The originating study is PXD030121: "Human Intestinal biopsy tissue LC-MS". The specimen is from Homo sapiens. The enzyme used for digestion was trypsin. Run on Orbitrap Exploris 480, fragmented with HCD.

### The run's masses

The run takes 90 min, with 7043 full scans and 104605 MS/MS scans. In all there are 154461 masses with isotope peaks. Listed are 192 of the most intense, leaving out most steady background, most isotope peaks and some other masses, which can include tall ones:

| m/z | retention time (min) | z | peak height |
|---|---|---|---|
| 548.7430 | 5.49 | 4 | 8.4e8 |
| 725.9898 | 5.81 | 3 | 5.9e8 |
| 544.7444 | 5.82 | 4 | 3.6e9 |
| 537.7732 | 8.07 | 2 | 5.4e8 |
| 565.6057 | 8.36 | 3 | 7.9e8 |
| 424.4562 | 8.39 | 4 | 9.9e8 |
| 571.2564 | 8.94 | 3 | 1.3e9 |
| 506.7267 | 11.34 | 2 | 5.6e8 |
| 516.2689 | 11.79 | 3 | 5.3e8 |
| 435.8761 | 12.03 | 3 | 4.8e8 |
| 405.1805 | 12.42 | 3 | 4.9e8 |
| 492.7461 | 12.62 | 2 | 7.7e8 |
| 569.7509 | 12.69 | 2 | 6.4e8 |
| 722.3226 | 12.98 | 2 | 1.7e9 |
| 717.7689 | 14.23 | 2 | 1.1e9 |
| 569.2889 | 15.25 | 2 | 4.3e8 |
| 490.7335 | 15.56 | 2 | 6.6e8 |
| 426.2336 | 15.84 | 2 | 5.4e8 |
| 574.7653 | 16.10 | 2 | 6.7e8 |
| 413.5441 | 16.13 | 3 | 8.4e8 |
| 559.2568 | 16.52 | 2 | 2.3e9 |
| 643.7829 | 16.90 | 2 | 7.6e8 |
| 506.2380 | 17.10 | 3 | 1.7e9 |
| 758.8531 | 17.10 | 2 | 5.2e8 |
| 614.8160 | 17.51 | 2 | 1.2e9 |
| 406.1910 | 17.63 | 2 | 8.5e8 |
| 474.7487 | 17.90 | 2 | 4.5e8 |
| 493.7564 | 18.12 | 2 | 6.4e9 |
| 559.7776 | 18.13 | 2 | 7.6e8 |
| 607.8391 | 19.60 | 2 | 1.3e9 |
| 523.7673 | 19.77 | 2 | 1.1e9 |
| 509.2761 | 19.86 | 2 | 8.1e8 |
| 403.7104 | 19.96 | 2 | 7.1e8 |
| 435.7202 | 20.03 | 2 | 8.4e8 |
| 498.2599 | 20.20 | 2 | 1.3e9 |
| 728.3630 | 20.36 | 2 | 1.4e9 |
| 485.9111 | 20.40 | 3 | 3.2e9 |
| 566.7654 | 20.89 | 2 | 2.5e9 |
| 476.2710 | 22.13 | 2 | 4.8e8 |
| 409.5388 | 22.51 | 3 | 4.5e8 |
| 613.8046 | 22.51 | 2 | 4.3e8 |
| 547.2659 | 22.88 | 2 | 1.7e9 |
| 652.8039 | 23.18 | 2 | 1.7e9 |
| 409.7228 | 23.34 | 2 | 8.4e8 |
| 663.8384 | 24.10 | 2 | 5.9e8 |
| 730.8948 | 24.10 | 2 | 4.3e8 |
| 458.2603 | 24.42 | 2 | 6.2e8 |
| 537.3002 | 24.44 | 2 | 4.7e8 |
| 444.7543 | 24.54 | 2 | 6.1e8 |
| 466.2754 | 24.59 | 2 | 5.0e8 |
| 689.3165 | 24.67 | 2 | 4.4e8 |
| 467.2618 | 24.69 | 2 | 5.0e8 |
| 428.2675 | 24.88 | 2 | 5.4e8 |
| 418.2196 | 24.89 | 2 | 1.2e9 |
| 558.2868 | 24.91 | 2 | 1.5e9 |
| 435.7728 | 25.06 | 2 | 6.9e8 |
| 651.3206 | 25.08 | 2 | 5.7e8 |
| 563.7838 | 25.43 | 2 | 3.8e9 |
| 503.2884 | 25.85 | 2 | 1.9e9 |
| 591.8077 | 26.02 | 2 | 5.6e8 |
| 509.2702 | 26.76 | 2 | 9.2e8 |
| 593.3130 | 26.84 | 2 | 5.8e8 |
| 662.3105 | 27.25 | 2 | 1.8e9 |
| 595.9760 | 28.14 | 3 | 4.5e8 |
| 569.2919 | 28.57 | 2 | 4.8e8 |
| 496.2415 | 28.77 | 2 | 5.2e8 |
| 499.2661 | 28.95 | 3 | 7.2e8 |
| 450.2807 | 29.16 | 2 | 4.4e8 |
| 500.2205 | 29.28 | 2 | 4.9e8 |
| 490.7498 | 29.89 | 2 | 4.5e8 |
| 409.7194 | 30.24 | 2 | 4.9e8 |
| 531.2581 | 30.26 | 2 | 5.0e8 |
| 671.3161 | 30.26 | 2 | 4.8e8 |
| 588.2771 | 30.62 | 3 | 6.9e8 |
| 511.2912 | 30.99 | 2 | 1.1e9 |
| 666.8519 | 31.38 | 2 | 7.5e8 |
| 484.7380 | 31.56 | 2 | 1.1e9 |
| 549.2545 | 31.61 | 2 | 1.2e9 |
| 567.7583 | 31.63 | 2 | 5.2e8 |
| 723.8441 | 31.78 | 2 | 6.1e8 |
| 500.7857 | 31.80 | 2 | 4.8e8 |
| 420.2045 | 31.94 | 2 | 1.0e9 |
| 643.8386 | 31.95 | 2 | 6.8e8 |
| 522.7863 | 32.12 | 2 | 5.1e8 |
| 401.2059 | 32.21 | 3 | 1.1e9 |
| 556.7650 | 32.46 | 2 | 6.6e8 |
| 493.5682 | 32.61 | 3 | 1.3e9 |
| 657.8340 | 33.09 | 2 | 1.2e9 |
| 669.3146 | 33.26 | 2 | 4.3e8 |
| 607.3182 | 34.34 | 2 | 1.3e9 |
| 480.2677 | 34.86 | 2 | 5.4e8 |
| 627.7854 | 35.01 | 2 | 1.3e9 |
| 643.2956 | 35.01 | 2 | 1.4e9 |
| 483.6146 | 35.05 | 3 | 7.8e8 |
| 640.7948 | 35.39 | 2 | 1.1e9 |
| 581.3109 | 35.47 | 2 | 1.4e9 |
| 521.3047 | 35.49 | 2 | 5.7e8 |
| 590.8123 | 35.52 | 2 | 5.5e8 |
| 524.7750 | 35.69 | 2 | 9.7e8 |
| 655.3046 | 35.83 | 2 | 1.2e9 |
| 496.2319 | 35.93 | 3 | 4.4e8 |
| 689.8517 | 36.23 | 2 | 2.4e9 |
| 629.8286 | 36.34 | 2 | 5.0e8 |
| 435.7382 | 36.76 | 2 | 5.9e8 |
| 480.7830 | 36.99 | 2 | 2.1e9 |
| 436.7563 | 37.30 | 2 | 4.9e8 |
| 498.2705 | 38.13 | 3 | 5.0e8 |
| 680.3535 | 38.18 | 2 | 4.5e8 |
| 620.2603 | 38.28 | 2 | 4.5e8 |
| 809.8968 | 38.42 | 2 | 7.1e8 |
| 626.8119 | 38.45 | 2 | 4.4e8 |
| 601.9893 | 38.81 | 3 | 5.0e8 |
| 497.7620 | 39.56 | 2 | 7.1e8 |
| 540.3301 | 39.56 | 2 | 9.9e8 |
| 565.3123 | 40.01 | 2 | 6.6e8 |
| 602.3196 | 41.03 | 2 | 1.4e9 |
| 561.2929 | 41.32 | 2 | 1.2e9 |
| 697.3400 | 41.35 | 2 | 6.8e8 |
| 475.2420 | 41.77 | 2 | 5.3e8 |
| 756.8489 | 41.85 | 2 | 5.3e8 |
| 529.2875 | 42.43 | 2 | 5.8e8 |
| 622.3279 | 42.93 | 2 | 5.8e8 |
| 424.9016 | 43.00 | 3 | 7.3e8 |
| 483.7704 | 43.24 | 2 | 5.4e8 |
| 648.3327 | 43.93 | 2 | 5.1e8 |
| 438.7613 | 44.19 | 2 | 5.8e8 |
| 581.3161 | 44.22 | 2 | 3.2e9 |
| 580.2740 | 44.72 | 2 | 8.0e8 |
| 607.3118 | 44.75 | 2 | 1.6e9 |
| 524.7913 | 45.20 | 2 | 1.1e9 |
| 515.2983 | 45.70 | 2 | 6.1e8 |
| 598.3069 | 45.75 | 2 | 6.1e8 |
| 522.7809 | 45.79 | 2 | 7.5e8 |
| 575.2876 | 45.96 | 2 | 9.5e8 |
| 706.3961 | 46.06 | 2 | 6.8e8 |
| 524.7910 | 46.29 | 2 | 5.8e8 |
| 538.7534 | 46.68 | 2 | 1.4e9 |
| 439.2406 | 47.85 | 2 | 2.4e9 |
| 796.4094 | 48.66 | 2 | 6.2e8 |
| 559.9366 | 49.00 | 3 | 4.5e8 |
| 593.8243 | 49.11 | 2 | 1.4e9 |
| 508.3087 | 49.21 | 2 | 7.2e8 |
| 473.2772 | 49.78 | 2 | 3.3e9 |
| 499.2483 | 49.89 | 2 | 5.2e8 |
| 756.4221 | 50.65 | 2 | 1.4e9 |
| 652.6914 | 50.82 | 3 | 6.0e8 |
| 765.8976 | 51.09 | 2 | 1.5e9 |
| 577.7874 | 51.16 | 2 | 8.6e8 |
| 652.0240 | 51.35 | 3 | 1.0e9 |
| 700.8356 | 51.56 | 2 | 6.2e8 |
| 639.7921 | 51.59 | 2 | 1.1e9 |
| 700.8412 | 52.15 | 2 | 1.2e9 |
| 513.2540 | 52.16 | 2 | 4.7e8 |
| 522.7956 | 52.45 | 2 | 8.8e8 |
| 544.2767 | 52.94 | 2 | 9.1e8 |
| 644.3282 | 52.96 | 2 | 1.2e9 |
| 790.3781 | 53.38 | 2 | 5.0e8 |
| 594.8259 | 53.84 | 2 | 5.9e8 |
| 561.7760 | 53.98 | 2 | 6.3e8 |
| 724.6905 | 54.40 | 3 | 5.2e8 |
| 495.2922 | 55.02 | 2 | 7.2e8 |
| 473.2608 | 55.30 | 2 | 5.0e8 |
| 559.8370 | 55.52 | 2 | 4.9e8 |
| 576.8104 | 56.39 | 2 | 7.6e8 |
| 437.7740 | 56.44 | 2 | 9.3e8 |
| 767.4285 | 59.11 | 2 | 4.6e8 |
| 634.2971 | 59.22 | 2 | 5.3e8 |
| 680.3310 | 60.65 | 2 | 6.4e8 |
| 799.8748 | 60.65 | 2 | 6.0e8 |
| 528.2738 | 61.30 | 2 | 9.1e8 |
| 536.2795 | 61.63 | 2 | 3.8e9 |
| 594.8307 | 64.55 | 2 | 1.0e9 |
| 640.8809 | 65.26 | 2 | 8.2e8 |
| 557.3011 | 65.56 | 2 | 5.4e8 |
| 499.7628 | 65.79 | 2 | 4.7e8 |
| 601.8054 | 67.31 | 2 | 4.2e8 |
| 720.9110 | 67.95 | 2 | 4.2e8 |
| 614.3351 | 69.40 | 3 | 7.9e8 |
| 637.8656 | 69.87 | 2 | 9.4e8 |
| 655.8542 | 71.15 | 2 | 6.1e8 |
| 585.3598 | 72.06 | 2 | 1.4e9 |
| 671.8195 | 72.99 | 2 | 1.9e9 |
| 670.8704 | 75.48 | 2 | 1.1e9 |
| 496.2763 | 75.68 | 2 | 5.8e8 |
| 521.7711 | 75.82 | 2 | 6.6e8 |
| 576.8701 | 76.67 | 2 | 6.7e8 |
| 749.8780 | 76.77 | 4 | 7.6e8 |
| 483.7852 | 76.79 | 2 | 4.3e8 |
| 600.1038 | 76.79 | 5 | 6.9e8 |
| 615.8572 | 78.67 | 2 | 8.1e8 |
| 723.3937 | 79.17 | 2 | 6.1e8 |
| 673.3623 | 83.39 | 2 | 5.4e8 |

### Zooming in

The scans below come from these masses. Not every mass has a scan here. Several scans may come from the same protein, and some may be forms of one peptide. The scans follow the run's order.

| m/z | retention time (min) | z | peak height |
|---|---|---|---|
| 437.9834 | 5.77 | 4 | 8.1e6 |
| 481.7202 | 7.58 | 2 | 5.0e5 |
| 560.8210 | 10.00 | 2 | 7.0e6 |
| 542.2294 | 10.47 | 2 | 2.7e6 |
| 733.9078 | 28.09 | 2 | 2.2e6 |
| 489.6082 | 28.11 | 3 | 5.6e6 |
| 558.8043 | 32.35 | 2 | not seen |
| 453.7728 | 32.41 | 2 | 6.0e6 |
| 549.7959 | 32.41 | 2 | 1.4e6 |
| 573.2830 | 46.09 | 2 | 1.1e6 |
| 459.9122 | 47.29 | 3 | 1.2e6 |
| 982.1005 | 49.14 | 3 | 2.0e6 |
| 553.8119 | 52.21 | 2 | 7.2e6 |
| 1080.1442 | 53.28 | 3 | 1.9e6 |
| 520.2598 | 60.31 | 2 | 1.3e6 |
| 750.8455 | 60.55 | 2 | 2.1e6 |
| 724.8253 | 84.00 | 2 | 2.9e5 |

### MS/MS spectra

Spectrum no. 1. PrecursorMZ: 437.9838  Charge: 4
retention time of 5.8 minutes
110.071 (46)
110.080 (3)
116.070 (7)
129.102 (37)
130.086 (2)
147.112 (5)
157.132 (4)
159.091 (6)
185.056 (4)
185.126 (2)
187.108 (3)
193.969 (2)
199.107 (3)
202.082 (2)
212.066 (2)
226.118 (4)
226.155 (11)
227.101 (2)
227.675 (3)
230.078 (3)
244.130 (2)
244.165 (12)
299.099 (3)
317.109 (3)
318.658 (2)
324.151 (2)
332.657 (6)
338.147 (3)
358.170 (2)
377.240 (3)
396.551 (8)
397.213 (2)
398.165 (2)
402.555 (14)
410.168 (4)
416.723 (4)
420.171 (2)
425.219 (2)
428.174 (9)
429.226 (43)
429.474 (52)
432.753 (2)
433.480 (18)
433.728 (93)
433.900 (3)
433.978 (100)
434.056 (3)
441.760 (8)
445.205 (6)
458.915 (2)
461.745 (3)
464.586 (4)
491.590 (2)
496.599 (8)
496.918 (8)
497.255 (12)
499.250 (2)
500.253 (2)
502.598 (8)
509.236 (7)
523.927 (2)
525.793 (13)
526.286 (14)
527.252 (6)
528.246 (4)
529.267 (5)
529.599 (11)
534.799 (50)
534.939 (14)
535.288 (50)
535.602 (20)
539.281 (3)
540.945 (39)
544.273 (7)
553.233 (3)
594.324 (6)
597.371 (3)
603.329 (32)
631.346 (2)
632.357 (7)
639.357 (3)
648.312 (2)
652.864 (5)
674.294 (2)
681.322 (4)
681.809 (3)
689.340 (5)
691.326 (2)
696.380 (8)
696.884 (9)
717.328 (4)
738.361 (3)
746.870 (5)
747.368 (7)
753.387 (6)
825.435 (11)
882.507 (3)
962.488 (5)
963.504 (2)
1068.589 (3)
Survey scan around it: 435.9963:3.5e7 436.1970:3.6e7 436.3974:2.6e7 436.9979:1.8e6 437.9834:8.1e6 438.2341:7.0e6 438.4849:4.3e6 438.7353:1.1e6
Annotated peaks:
imm(H): 110.071
y1-H2O: 129.102
y1-NH3: 130.086
y1: 147.112
imm(W): 159.091
internal-SV: 187.108
internal-NS: 202.082
b2-H2O: 226.118
y2-H2O: 226.155
b2-NH3: 227.101
internal-DN: 230.078
b2: 244.130
y2: 244.165
internal-DNS-H2O: 299.099
internal-DNS: 317.109
b6-NH3++: 332.657
b3: 358.170
y6++: 377.240
y9+++: 402.555
b4-NH3: 428.174
y7-H2O++: 432.753
precursor-H2O++++: 433.480
precursor-NH3++++: 433.728
precursor-NH3++++ isotope: 433.978
y7++: 441.760
b4: 445.205
y11+++: 464.586
b12+++: 502.598
y8-H2O++: 525.793
y8-NH3++: 526.286
b5-NH3: 527.252
y8++: 534.799
b13+++: 534.939
y13+++: 540.945
b5: 544.273
y9-H2O++: 594.324
y5: 597.371
y9++: 603.329
y10++: 652.864
b6: 681.322
b11++: 689.340
y11++: 696.380
y11++ isotope: 696.884
b12++: 753.387
y7: 882.507
y8: 1068.589
Likeliest peptide: KDNSVHWERPQKPK [99%]
Source protein: Alpha-2-macroglobulin (A2M, P01023)

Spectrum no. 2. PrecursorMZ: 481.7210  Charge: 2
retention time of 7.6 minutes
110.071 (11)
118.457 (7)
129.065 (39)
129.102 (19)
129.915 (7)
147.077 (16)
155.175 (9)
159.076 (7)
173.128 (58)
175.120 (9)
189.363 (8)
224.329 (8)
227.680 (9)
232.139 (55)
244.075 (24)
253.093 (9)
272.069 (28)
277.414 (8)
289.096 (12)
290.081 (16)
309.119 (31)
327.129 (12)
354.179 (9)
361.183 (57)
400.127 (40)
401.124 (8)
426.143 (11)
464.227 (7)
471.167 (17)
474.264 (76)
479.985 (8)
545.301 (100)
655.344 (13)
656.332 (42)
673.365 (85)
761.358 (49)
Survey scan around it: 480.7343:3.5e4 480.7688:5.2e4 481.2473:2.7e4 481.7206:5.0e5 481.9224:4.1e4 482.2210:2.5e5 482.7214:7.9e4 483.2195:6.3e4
Annotated peaks:
y1: 175.120
y2: 232.139
b2-H2O: 272.069
internal-C[Carbamidomethyl]Q: 289.096
b2: 290.081
y3: 361.183
b3-H2O: 400.127
b4-H2O: 471.167
y4: 474.264
y5: 545.301
y6-H2O: 655.344
y6-NH3: 656.332
y6: 673.365
Likeliest peptide: EC[Carbamidomethyl]QALEGR [99%]
Source protein: NF-kappa-B essential modulator (IKBKG, Q9Y6K9)

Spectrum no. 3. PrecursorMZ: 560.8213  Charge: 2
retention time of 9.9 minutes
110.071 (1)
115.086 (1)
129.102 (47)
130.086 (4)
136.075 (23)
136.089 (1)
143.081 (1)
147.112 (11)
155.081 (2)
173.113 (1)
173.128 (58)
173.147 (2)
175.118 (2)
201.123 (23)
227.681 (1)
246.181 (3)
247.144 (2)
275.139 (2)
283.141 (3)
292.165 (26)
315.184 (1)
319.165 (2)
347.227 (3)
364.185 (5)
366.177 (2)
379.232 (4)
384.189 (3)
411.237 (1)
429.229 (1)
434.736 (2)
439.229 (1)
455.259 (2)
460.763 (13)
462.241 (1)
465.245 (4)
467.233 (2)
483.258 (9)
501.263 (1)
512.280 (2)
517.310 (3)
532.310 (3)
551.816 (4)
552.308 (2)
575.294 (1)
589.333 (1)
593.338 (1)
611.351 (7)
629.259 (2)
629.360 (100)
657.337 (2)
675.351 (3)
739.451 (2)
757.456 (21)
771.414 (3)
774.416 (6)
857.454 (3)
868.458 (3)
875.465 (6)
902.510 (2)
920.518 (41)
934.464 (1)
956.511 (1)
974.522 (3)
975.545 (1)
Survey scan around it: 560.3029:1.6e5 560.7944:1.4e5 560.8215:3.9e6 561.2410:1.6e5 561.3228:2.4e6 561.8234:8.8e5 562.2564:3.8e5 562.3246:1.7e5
Annotated peaks:
y1-H2O: 129.102
y1-NH3: 130.086
imm(Y): 136.075
y1: 147.112
internal-PG: 155.081
a2: 173.128
b2: 201.123
y2: 246.181
internal-PGQ: 283.141
internal-YK: 292.165
y6++: 315.184
y3: 347.227
b3: 364.185
y7++: 379.232
internal-PGQT: 384.189
internal-KPGQ: 411.237
b8-H2O++: 429.229
y8++: 460.763
internal-PGQTV: 483.258
y9++: 517.310
y5: 532.310
precursor-H2O++: 551.816
precursor-NH3++: 552.308
b5: 589.333
y6-H2O: 611.351
y6: 629.360
y7-H2O: 739.451
y7: 757.456
b7: 774.416
b8-H2O: 857.454
b8: 875.465
y8-H2O: 902.510
y8: 920.518
b9-H2O: 956.511
b9: 974.522
Likeliest peptide: SIYKPGQTVK [99%]
Source protein: Alpha-2-macroglobulin (A2M, P01023)

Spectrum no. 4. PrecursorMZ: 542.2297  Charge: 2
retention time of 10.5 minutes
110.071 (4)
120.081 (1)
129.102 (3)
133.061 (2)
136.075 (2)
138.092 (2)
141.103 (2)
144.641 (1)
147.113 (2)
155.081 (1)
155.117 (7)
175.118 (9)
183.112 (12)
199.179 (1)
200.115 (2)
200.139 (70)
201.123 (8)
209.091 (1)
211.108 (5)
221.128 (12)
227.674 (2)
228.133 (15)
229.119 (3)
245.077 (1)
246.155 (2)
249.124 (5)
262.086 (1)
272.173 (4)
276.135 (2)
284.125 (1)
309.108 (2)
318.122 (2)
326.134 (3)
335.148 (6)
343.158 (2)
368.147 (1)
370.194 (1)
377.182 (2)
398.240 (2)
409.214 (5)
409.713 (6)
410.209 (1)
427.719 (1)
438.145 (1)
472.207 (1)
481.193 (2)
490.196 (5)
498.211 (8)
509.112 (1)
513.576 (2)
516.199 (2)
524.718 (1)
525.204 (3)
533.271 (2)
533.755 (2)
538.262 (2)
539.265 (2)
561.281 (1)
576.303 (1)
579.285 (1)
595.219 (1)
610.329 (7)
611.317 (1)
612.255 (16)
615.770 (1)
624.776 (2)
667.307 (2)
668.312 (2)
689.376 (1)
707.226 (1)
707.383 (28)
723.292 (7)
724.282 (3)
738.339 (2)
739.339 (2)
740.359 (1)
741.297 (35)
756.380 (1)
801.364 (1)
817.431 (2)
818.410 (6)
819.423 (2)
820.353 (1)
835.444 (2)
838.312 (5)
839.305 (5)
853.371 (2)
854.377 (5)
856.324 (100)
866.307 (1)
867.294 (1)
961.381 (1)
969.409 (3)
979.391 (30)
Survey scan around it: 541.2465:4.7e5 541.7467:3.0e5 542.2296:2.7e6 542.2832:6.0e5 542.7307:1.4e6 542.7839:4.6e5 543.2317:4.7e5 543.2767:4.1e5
Annotated peaks:
imm(Y): 136.075
y1: 175.118
a2: 200.139
internal-LD-CO: 201.123
b2-NH3: 211.108
b2: 228.133
internal-LD: 229.119
internal-DE: 245.077
y2-NH3: 318.122
b3-NH3: 326.134
y2: 335.148
b3: 343.158
internal-NYC[Carbamidomethyl]: 438.145
b4: 472.207
y3: 498.211
y4: 612.255
y5-H2O: 723.292
y5: 741.297
y6-H2O: 838.312
y6: 856.324
y7: 969.409
Likeliest peptide: NLDENYC[Carbamidomethyl]R [99%]
Source protein: Plasminogen (PLG, P00747)

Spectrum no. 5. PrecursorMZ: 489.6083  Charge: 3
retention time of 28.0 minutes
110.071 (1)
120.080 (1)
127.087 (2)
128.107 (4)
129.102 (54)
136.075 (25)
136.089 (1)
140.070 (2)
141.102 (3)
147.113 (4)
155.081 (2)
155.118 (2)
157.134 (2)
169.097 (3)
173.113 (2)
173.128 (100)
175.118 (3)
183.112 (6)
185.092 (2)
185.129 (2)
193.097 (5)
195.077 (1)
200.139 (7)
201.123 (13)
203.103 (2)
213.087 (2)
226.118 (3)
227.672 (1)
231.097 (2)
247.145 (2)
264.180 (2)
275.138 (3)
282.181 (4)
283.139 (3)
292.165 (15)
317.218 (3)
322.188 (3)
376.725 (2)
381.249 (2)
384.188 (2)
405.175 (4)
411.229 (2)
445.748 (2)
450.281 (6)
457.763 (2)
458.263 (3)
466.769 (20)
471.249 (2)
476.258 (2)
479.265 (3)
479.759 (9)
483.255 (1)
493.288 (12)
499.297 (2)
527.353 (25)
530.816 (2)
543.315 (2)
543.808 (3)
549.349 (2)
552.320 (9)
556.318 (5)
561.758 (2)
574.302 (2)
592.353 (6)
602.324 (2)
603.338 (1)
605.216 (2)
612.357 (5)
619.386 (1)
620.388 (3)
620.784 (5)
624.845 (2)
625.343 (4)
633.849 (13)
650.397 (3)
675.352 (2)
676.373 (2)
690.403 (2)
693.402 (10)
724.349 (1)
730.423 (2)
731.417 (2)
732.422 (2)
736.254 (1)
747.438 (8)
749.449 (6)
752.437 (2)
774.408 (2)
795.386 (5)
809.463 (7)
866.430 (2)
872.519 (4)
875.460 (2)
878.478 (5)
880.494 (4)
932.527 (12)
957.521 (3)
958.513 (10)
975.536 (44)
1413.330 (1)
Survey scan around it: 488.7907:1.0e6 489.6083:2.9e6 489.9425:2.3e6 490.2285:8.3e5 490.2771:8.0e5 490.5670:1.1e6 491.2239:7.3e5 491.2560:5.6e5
Relative to scan 3, this peptide measures about 346.18 Da heavier. The peaks in common include that scan's b2, b7 and b8. Moved by the same mass: scan 3's y1 to 493.288 (y3 here), y2 to 592.353 (y4 here), y3 to 693.402 (y5 here), y5 to 878.478 (y7 here), y6 to 975.536 (y8 here).
Annotated peaks:
imm(F): 120.080
internal-PG-CO: 127.087
imm(Y): 136.075
internal-PG: 155.081
a2: 173.128
y1: 175.118
b2-H2O: 183.112
b2: 201.123
y3++: 247.145
internal-PGQ: 283.139
internal-YK: 292.165
y2: 322.188
internal-PGQT: 384.188
y6++: 411.229
y3-NH3: 476.258
y8-H2O++: 479.265
y8-NH3++: 479.759
internal-PGQTV: 483.255
y3: 493.288
y9-H2O++: 543.315
y9-NH3++: 543.808
y9++: 552.320
y4: 592.353
y10-H2O++: 624.845
y10-NH3++: 625.343
y10++: 633.849
y5-NH3: 676.373
y11++: 690.403
y5: 693.402
b7: 774.408
b8: 875.460
y7: 878.478
b9-NH3: 957.521
y8-NH3: 958.513
y8: 975.536
Likeliest peptide: SIYKPGQTVK[Carbamyl]FR [90%]
Source protein: Alpha-2-macroglobulin (A2M, P01023)

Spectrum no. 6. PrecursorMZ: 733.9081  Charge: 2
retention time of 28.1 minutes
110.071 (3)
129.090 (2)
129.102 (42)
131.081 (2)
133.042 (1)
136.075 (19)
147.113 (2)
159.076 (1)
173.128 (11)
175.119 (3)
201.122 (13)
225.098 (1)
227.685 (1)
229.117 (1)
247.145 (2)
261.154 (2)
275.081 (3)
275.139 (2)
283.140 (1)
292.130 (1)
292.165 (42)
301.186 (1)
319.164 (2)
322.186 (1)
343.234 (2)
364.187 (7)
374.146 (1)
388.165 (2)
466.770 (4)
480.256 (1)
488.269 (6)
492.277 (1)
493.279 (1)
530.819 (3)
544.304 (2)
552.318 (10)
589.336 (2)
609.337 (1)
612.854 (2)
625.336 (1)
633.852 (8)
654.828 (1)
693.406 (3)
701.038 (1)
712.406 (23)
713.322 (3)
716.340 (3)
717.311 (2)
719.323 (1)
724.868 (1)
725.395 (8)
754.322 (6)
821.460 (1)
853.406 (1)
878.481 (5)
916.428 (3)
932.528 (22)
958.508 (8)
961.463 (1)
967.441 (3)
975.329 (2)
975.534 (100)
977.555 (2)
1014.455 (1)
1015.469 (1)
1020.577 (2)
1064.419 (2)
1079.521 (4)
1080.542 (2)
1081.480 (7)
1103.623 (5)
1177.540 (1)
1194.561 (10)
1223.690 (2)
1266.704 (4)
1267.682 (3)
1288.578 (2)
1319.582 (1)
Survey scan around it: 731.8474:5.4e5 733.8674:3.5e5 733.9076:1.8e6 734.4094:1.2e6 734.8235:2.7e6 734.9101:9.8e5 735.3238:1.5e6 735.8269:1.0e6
Same neutral mass as scan 5, in a different charge state and at about the same time. Shared peaks include that scan's y1, y2, y3, y5, y7, y8, y9++ and y10++.
Annotated peaks:
imm(Y): 136.075
a2: 173.128
y1: 175.119
b2: 201.122
internal-PGQ: 283.140
internal-YK: 292.165
y2: 322.186
b3: 364.187
y8++: 488.269
b4: 492.277
y3: 493.279
y9++: 552.318
b5: 589.336
y10-NH3++: 625.336
y10++: 633.852
y5: 693.406
precursor-NH3++: 725.395
y6: 821.460
y7: 878.481
y8-NH3: 958.508
y8: 975.534
y9: 1103.623
y10: 1266.704
Likeliest peptide: SIYKPGQTVK[Carbamyl]FR [90%]
Source protein: Alpha-2-macroglobulin (A2M, P01023)

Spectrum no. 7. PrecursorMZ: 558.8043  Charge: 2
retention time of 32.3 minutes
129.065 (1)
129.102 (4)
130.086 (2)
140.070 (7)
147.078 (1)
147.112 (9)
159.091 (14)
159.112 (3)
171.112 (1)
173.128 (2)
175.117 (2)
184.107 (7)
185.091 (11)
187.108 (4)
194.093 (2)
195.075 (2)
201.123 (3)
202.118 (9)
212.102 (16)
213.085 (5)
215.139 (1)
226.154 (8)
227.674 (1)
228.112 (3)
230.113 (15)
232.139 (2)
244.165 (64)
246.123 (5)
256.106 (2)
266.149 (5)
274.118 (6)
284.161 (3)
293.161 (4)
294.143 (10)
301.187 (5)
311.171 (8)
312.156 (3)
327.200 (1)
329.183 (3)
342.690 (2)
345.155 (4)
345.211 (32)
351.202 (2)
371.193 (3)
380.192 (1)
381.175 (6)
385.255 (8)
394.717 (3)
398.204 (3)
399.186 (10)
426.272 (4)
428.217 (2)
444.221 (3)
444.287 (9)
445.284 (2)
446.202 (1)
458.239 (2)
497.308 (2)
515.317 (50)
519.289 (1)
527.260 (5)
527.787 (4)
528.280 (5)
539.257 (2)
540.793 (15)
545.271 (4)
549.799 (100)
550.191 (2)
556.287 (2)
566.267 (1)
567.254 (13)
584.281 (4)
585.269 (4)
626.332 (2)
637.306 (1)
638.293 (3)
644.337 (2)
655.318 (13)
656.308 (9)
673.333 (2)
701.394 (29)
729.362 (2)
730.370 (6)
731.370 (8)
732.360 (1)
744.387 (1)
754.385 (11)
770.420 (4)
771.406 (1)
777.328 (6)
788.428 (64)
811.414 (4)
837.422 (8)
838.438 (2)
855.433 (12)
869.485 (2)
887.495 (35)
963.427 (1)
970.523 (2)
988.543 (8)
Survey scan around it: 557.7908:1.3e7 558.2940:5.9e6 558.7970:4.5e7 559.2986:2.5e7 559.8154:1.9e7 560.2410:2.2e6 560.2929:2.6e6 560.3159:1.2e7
Annotated peaks:
y1-H2O: 129.102
y1-NH3: 130.086
y1: 147.112
imm(W): 159.091
internal-VS-CO: 159.112
internal-AV: 171.112
internal-TV-CO: 173.128
internal-VS: 187.108
internal-TV: 201.123
a2: 202.118
b2-H2O: 212.102
b2-NH3: 213.085
y2-H2O: 226.154
b2: 230.113
y2: 244.165
internal-SW-CO: 246.123
internal-SW-H2O: 256.106
internal-SW: 274.118
a3: 301.187
b3-H2O: 311.171
b3-NH3: 312.156
y3-H2O: 327.200
b3: 329.183
y6-NH3++: 342.690
internal-SWA: 345.155
y3: 345.211
y6++: 351.202
y7++: 394.717
b4-H2O: 398.204
b4-NH3: 399.186
y4-H2O: 426.272
internal-VSWA: 444.221
internal-WAVT: 458.239
y5-H2O: 497.308
y5: 515.317
precursor-H2O++: 549.799
b5-H2O: 584.281
b5-NH3: 585.269
b6-H2O: 655.318
b6: 673.333
y6: 701.394
b7-H2O: 754.385
y7-H2O: 770.420
y7-NH3: 771.406
y7: 788.428
b8-H2O: 855.433
y8-H2O: 869.485
y8: 887.495
y9: 988.543
Likeliest peptide: QTVSWAVTPK [99%]
Source protein: Alpha-2-macroglobulin (A2M, P01023)

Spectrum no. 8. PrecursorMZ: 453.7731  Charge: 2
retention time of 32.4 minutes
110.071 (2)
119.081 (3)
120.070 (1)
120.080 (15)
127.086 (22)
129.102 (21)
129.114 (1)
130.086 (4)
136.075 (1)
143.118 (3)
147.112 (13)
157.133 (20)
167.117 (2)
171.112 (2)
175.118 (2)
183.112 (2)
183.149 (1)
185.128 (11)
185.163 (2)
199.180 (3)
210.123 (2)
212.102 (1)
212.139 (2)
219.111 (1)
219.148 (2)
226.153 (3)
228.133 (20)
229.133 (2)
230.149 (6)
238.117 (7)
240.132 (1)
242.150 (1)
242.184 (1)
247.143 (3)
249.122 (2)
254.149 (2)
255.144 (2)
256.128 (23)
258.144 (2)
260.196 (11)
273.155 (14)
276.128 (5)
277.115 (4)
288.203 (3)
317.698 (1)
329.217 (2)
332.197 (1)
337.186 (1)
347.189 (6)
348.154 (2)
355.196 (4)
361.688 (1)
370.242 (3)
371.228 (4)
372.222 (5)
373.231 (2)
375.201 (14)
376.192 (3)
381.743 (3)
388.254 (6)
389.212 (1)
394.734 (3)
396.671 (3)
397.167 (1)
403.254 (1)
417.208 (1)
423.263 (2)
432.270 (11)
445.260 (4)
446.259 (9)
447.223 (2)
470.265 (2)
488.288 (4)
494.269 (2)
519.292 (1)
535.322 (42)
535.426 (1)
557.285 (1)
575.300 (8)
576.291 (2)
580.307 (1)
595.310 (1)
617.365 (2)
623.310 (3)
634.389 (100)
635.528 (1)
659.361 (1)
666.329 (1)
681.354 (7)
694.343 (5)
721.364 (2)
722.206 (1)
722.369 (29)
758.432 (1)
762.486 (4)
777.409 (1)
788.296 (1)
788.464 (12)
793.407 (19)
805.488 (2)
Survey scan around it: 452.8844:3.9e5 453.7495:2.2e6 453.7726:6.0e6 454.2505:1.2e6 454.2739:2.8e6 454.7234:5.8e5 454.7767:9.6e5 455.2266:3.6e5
Annotated peaks:
imm(F): 120.080
y1-H2O: 129.102
y1-NH3: 130.086
y1: 147.112
internal-VF-CO: 219.148
internal-QL: 242.150
y2-H2O: 242.184
internal-VF: 247.143
b2-H2O: 255.144
b2-NH3: 256.128
y2: 260.196
b2: 273.155
y5++: 317.698
b3-NH3: 355.196
y3-H2O: 370.242
y3-NH3: 371.228
b3: 372.222
internal-VFQ: 375.201
y3: 388.254
y6-NH3++: 394.734
precursor-NH3++: 445.260
internal-VFQL: 488.288
b4: 519.292
y4: 535.322
y5-NH3: 617.365
y5: 634.389
y6-NH3: 788.464
y6: 805.488
Likeliest peptide: TK[Carbamyl]VFQLK [90%]
Source protein: Alpha-2-macroglobulin (A2M, P01023)

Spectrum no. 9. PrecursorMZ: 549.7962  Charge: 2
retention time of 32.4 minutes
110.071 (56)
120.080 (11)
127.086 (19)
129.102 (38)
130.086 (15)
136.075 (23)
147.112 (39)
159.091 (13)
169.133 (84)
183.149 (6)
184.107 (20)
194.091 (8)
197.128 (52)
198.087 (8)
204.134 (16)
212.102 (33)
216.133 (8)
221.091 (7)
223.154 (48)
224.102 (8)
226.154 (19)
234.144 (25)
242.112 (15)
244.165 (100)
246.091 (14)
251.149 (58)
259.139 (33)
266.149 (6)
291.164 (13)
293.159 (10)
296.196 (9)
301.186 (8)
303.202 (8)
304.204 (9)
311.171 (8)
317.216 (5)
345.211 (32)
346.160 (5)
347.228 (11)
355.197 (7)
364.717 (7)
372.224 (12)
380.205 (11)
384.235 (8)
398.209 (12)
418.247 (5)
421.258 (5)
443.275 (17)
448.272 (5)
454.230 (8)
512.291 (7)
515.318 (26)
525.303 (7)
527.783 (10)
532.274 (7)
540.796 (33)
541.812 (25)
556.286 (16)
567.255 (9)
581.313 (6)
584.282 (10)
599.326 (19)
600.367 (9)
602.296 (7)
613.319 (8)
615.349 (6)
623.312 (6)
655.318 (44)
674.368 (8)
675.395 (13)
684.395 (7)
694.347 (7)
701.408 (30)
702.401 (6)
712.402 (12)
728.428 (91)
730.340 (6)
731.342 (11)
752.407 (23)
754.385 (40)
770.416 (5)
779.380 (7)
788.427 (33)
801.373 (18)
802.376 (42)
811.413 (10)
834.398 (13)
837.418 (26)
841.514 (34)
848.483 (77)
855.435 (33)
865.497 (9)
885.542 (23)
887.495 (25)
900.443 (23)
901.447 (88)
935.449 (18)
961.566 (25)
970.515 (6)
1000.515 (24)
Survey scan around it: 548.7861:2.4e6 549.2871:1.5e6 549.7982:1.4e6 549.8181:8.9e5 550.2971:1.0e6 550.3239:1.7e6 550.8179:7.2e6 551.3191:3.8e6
Relative to scan 7, this peptide measures about 18.02 Da lighter. Shared peaks include scan 7's y1, y2, y3, y5, y7 and y8. Shifted by that mass: that scan's b2 to 212.102, b3 to 311.171, b6 to 655.318.
Annotated peaks:
y1-H2O: 129.102
y1-NH3: 130.086
y1: 147.112
imm(W): 159.091
a2: 184.107
b2-H2O: 194.091
b2: 212.102
y2-H2O: 226.154
y2: 244.165
b3-H2O: 293.159
b3: 311.171
y3: 345.211
y5: 515.318
precursor-H2O++: 540.796
a5: 556.286
b5-NH3: 567.255
b5: 584.282
b6: 655.318
b7: 754.385
y7-H2O: 770.416
y7: 788.427
b8-H2O: 837.418
b8: 855.435
y8: 887.495
Likeliest peptide: QT[Dehydrated]VSWAVTPK [90%]
Source protein: Alpha-2-macroglobulin (A2M, P01023)

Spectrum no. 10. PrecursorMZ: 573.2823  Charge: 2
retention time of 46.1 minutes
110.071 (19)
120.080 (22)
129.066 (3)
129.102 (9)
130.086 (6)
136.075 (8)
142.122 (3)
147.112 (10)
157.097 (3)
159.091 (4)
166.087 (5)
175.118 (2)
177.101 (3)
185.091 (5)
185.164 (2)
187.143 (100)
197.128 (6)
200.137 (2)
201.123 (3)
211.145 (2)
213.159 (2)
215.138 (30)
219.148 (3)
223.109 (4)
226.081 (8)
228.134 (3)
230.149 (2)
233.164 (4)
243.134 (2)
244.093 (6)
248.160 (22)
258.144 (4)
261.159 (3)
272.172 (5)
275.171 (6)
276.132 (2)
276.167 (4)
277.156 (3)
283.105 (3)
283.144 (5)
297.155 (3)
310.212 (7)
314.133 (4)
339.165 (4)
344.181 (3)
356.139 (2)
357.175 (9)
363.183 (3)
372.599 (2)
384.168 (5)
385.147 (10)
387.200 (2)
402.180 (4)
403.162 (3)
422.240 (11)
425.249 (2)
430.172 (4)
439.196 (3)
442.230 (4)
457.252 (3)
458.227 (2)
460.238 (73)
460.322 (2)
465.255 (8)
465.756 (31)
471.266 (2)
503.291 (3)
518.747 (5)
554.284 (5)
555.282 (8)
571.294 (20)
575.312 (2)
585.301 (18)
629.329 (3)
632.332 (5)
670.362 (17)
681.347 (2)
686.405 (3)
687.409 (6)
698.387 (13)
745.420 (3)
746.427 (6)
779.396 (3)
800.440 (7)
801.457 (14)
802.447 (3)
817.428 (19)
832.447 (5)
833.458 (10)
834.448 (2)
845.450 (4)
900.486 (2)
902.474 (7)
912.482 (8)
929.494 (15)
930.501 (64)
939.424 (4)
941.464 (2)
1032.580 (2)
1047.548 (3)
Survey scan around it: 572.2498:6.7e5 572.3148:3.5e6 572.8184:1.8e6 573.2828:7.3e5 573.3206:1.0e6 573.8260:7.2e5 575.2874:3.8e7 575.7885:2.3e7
Annotated peaks:
imm(F): 120.080
y1-H2O: 129.102
y1-NH3: 130.086
imm(Y): 136.075
y1: 147.112
b2-H2O: 226.081
b2: 244.093
y2-NH3: 258.144
y2: 275.171
b3-H2O: 283.105
y3: 422.240
b4-H2O: 430.172
y4: 585.301
y5: 698.387
y6: 845.450
y7: 902.474
Likeliest peptide: ENGFIYFQK [99%]
Source protein: BRO1 domain-containing protein BROX (BROX, Q5VW32)

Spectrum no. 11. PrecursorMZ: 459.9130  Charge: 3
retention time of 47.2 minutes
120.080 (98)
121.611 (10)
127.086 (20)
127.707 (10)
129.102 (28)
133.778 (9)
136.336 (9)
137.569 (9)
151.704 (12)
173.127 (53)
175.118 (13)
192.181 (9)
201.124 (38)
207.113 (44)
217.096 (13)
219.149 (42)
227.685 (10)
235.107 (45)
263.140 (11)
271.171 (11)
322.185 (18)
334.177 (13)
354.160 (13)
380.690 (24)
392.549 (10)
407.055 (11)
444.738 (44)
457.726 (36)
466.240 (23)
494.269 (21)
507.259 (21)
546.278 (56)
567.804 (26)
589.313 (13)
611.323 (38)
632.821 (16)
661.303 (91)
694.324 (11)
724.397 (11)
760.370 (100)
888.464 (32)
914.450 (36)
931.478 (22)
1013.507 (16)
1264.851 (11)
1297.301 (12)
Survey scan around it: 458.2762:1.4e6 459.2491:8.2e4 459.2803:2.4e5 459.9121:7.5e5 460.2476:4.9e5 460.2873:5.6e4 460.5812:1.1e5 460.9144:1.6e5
Annotated peaks:
imm(F): 120.080
a2: 173.127
y1: 175.118
b2: 201.124
internal-SF-CO: 207.113
internal-SF-H2O: 217.096
internal-SF: 235.107
y2: 322.185
internal-SFV: 334.177
y6++: 380.690
y7-NH3++: 457.726
y7++: 466.240
y8-NH3++: 507.259
y4: 546.278
y9++: 589.313
y10++: 632.821
y5: 661.303
y6: 760.370
y7-NH3: 914.450
y7: 931.478
y8-NH3: 1013.507
Likeliest peptide: LSFVK[Carbamyl]VDSHFR [35%]; or [Carbamyl]-LSFVKVDSHFR [30%]
Positional isomers that this scan does not fully resolve.
Source protein: Alpha-2-macroglobulin (A2M, P01023), if the peptide is right

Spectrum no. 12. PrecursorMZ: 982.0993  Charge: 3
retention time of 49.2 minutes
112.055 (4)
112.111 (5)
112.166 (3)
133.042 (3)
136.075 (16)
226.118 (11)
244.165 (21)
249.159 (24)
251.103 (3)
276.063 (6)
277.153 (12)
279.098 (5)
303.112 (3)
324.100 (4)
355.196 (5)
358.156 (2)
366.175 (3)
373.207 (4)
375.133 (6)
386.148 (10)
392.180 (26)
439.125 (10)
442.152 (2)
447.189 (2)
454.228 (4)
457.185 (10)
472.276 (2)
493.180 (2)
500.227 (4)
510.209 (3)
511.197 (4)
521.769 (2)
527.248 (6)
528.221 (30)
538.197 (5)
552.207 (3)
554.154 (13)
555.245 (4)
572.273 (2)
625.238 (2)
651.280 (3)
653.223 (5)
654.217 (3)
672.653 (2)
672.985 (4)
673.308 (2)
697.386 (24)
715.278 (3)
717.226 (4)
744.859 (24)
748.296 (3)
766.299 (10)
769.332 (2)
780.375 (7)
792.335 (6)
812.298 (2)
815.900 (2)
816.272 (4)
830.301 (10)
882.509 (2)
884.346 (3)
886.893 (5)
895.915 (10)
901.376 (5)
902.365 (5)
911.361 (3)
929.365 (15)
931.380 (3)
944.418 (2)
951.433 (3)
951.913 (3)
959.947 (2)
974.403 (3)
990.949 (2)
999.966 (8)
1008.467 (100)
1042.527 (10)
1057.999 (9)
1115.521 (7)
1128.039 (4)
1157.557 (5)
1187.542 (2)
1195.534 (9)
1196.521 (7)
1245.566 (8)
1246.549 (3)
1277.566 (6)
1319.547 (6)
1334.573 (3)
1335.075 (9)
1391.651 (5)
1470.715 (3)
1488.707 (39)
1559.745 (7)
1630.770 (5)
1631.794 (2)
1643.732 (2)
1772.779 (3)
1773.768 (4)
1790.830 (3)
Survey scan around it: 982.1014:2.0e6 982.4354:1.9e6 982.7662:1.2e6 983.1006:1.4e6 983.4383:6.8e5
Annotated peaks:
imm(C(cam)): 133.042
imm(Y): 136.075
internal-PQ: 226.118
y2: 244.165
a2: 249.159
internal-YD-CO: 251.103
internal-C[Carbamidomethyl]D: 276.063
b2: 277.153
internal-YD: 279.098
internal-C[Carbamidomethyl]AA: 303.112
internal-YC[Carbamidomethyl]: 324.100
y3-H2O: 355.196
y3: 373.207
internal-C[Carbamidomethyl]DV: 375.133
internal-PQC[Carbamidomethyl]: 386.148
b3: 392.180
internal-DYC[Carbamidomethyl]: 439.125
internal-PSFD: 447.189
internal-PQVE: 454.228
internal-PQC[Carbamidomethyl]A: 457.185
y4: 472.276
y9++: 521.769
a4: 527.248
internal-PQC[Carbamidomethyl]AA: 528.221
internal-YC[Carbamidomethyl]DV: 538.197
internal-DYC[Carbamidomethyl]D: 554.154
b4: 555.245
y6: 697.386
b5: 715.278
y13++: 744.859
y14++: 780.375
b6-H2O: 812.298
y15++: 815.900
b6: 830.301
y8: 882.509
y16-H2O++: 886.893
y16++: 895.915
a7: 901.376
b7-H2O: 911.361
b7: 929.365
y17-NH3++: 951.433
y17++: 959.947
y18-NH3++: 999.966
y18++: 1008.467
y9: 1042.527
y19++: 1057.999
y20++: 1115.521
y10: 1157.557
y21++: 1195.534
y23++: 1334.573
y12: 1391.651
y13-H2O: 1470.715
y13: 1488.707
y14: 1559.745
y15: 1630.770
y16-NH3: 1773.768
y16: 1790.830
Likeliest peptide: LYDYC[Carbamidomethyl]DVPQC[Carbamidomethyl]AAPSFDC[Carbamidomethyl]GKPQVEPK [99%]
Source protein: Plasminogen (PLG, P00747)

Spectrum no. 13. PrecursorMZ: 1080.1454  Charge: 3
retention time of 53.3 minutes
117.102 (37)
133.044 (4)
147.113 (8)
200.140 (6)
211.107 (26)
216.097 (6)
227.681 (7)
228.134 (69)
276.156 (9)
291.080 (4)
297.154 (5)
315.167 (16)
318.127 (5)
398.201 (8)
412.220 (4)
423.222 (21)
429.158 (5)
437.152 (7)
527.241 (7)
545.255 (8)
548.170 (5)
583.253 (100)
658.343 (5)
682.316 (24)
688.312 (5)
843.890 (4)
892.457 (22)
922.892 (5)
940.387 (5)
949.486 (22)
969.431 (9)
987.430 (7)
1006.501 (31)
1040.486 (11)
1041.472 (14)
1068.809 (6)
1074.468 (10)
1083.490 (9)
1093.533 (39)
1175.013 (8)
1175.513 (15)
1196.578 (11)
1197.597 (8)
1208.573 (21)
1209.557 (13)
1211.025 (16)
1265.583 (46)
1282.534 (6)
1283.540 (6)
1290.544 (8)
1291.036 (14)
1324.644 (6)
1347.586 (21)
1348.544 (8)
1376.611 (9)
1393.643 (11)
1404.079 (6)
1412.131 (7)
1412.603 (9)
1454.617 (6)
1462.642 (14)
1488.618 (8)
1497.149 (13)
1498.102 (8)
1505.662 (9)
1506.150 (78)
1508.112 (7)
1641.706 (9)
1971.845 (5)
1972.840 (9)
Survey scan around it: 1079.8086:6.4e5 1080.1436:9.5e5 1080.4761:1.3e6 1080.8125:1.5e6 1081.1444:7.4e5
Annotated peaks:
imm(C(cam)): 133.044
y1: 147.113
a2: 200.140
b2-NH3: 211.107
internal-QS: 216.097
b2: 228.134
y2: 276.156
b3-H2O: 297.154
b3: 315.167
y6++: 398.201
y3: 423.222
internal-C[Carbamidomethyl]FE: 437.152
b5-H2O: 527.241
b5: 545.255
y4: 583.253
b6: 658.343
y5: 682.316
y7: 892.457
b18++: 922.892
y8: 949.486
b19++: 987.430
y9: 1006.501
precursor-NH3+++: 1074.468
b10: 1083.490
y10: 1093.533
y23++: 1175.513
b11: 1196.578
y11: 1208.573
y24++: 1211.025
y12: 1265.583
y25-NH3++: 1282.534
y25++: 1291.036
b13: 1324.644
y26++: 1347.586
y13-H2O: 1376.611
y27++: 1412.131
y28++: 1462.642
y29-H2O++: 1497.149
y29++: 1506.150
y15: 1641.706
y19: 1971.845
y19 isotope: 1972.840
Likeliest peptide: VQSTELC[Carbamidomethyl]AGHLAGGTDSC[Carbamidomethyl]Q[Deamidated]GDSGGPLVC[Carbamidomethyl]FEK [60%]
Source protein: Plasminogen (PLG, P00747), if the peptide is right

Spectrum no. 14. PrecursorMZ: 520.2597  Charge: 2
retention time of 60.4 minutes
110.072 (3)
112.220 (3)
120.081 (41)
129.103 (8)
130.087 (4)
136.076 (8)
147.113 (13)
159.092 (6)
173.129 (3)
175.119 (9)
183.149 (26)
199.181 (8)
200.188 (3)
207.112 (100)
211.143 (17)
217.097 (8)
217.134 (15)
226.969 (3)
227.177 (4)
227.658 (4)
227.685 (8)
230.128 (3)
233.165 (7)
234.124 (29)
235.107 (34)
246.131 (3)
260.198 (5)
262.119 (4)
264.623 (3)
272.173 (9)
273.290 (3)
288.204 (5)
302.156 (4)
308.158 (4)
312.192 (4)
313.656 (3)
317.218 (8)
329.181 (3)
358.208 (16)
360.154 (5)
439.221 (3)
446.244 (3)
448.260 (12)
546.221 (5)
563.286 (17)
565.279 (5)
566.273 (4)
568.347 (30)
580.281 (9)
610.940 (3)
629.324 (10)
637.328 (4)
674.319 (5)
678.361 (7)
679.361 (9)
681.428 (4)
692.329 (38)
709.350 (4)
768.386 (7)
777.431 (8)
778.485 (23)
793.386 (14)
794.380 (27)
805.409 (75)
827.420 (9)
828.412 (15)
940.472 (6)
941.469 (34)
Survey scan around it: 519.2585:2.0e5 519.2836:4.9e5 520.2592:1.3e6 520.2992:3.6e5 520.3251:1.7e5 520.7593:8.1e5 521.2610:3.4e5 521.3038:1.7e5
Annotated peaks:
imm(F): 120.081
y1-H2O: 129.103
y1-NH3: 130.087
y1: 147.113
a2: 207.112
b2-H2O: 217.097
b2: 235.107
y2: 260.198
y3: 317.218
y4: 448.260
y5: 563.286
y6-H2O: 674.319
y6: 692.329
y7: 805.409
Likeliest peptide: SFLEDMGLK [99%]
Source protein: Alpha-2-macroglobulin (A2M, P01023)

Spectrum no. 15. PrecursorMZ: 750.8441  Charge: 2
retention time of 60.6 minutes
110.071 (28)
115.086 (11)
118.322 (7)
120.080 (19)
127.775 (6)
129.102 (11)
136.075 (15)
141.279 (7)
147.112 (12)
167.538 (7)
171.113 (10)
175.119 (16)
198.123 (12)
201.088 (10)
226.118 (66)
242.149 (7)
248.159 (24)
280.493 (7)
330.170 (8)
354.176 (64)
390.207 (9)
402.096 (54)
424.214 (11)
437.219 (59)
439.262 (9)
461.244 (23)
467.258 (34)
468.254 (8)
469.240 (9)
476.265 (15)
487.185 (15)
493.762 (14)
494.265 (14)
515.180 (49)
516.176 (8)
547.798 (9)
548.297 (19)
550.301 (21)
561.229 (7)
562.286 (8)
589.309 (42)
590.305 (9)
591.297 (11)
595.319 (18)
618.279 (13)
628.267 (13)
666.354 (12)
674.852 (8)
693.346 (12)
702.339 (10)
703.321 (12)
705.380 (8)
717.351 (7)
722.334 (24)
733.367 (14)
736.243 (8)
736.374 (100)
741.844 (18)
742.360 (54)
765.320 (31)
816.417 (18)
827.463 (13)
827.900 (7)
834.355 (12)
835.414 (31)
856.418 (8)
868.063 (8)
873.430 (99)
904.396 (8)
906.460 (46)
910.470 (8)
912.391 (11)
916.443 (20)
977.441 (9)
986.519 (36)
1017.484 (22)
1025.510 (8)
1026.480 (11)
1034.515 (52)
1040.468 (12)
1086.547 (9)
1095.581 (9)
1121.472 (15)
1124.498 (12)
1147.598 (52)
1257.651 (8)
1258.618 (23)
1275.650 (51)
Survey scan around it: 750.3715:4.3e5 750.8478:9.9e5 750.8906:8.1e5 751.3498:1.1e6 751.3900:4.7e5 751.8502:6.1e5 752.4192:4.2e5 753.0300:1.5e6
Annotated peaks:
imm(H): 110.071
imm(F): 120.080
y1: 175.119
y3: 390.207
b3: 402.096
y7++: 437.219
y4: 461.244
a4: 487.185
y8++: 493.762
y8++ isotope: 494.265
b4: 515.180
y9++: 550.301
y5: 589.309
b5: 628.267
y6: 736.374
precursor-H2O++: 741.844
b6: 765.320
y7: 873.430
b7: 912.391
y8: 986.519
Likeliest peptide: C[Pyro-carbamidomethyl]EELLHFQASQR [70%]
Source protein: NF-kappa-B essential modulator (IKBKG, Q9Y6K9), if the peptide is right

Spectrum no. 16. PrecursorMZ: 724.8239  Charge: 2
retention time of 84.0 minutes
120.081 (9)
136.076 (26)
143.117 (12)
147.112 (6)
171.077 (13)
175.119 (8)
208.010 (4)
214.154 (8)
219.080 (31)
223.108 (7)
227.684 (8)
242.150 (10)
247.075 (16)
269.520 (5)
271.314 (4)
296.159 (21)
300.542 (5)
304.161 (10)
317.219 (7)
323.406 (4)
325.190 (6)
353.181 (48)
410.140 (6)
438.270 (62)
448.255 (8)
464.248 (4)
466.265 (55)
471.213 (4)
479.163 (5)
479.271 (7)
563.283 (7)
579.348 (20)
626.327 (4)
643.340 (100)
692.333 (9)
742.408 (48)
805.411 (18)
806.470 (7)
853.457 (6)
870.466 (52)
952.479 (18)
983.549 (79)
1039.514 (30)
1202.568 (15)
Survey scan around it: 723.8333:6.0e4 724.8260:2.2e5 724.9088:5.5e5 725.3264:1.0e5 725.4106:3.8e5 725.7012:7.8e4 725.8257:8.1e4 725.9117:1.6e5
Against scan 14, the neutral mass is about 409.13 Da heavier. The peaks in common include scan 14's y1, y3, y4, y5, y6 and y7.
Annotated peaks:
imm(F): 120.081
imm(Y): 136.076
y1: 147.112
a2: 219.080
b2: 247.075
y3: 317.219
b3: 410.140
y4: 448.255
b4-H2O: 479.163
y5: 563.283
y6: 692.333
y7: 805.411
y8: 952.479
y9: 1039.514
y10: 1202.568
Likeliest peptide: DMYSFLEDMGLK [99%]
Source protein: Alpha-2-macroglobulin (A2M, P01023)

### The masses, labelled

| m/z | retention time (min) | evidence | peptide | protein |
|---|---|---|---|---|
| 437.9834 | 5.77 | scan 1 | KDNSVHWERPQKPK | A2M |
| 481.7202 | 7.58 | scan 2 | EC[Carbamidomethyl]QALEGR | IKBKG |
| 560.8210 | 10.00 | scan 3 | SIYKPGQTVK | A2M |
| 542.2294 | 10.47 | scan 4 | NLDENYC[Carbamidomethyl]R | PLG |
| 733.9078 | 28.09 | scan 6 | SIYKPGQTVK[Carbamyl]FR | A2M |
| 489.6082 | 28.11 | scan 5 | SIYKPGQTVK[Carbamyl]FR | A2M |
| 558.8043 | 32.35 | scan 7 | QTVSWAVTPK | A2M |
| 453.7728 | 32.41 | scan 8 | TK[Carbamyl]VFQLK | A2M |
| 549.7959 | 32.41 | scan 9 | QT[Dehydrated]VSWAVTPK | A2M |
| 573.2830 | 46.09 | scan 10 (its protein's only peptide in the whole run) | ENGFIYFQK | BROX (rests on one peptide) |
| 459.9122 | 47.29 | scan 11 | LSFVK[Carbamyl]VDSHFR (only a guess) | A2M, if the peptide is right |
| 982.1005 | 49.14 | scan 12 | LYDYC[Carbamidomethyl]DVPQC[Carbamidomethyl]AAPSFDC[Carbamidomethyl]GKPQVEPK | PLG |
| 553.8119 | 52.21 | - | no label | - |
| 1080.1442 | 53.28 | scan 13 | VQSTELC[Carbamidomethyl]AGHLAGGTDSC[Carbamidomethyl]Q[Deamidated]GDSGGPLVC[Carbamidomethyl]FEK (uncertain) | PLG, if the peptide is right |
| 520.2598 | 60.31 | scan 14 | SFLEDMGLK | A2M |
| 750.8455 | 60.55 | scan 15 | C[Pyro-carbamidomethyl]EELLHFQASQR (uncertain) | IKBKG, if the peptide is right |
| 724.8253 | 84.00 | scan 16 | DMYSFLEDMGLK | A2M |

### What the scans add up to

- Scans 1, 3, 5, 6, 7, 8, 9, 14 and 16: 7 peptides of Alpha-2-macroglobulin (A2M, P01023). These scans cover residues 136-147, 306-312, 665-676, 854-863 and 1177-1190 of its 1474 residues. Scan 11 may belong here too.
- Scans 4 and 12: 2 peptides of Plasminogen (PLG, P00747). These scans cover residues 318-325 and 551-575 of its 810 residues. Scan 13 may belong here too.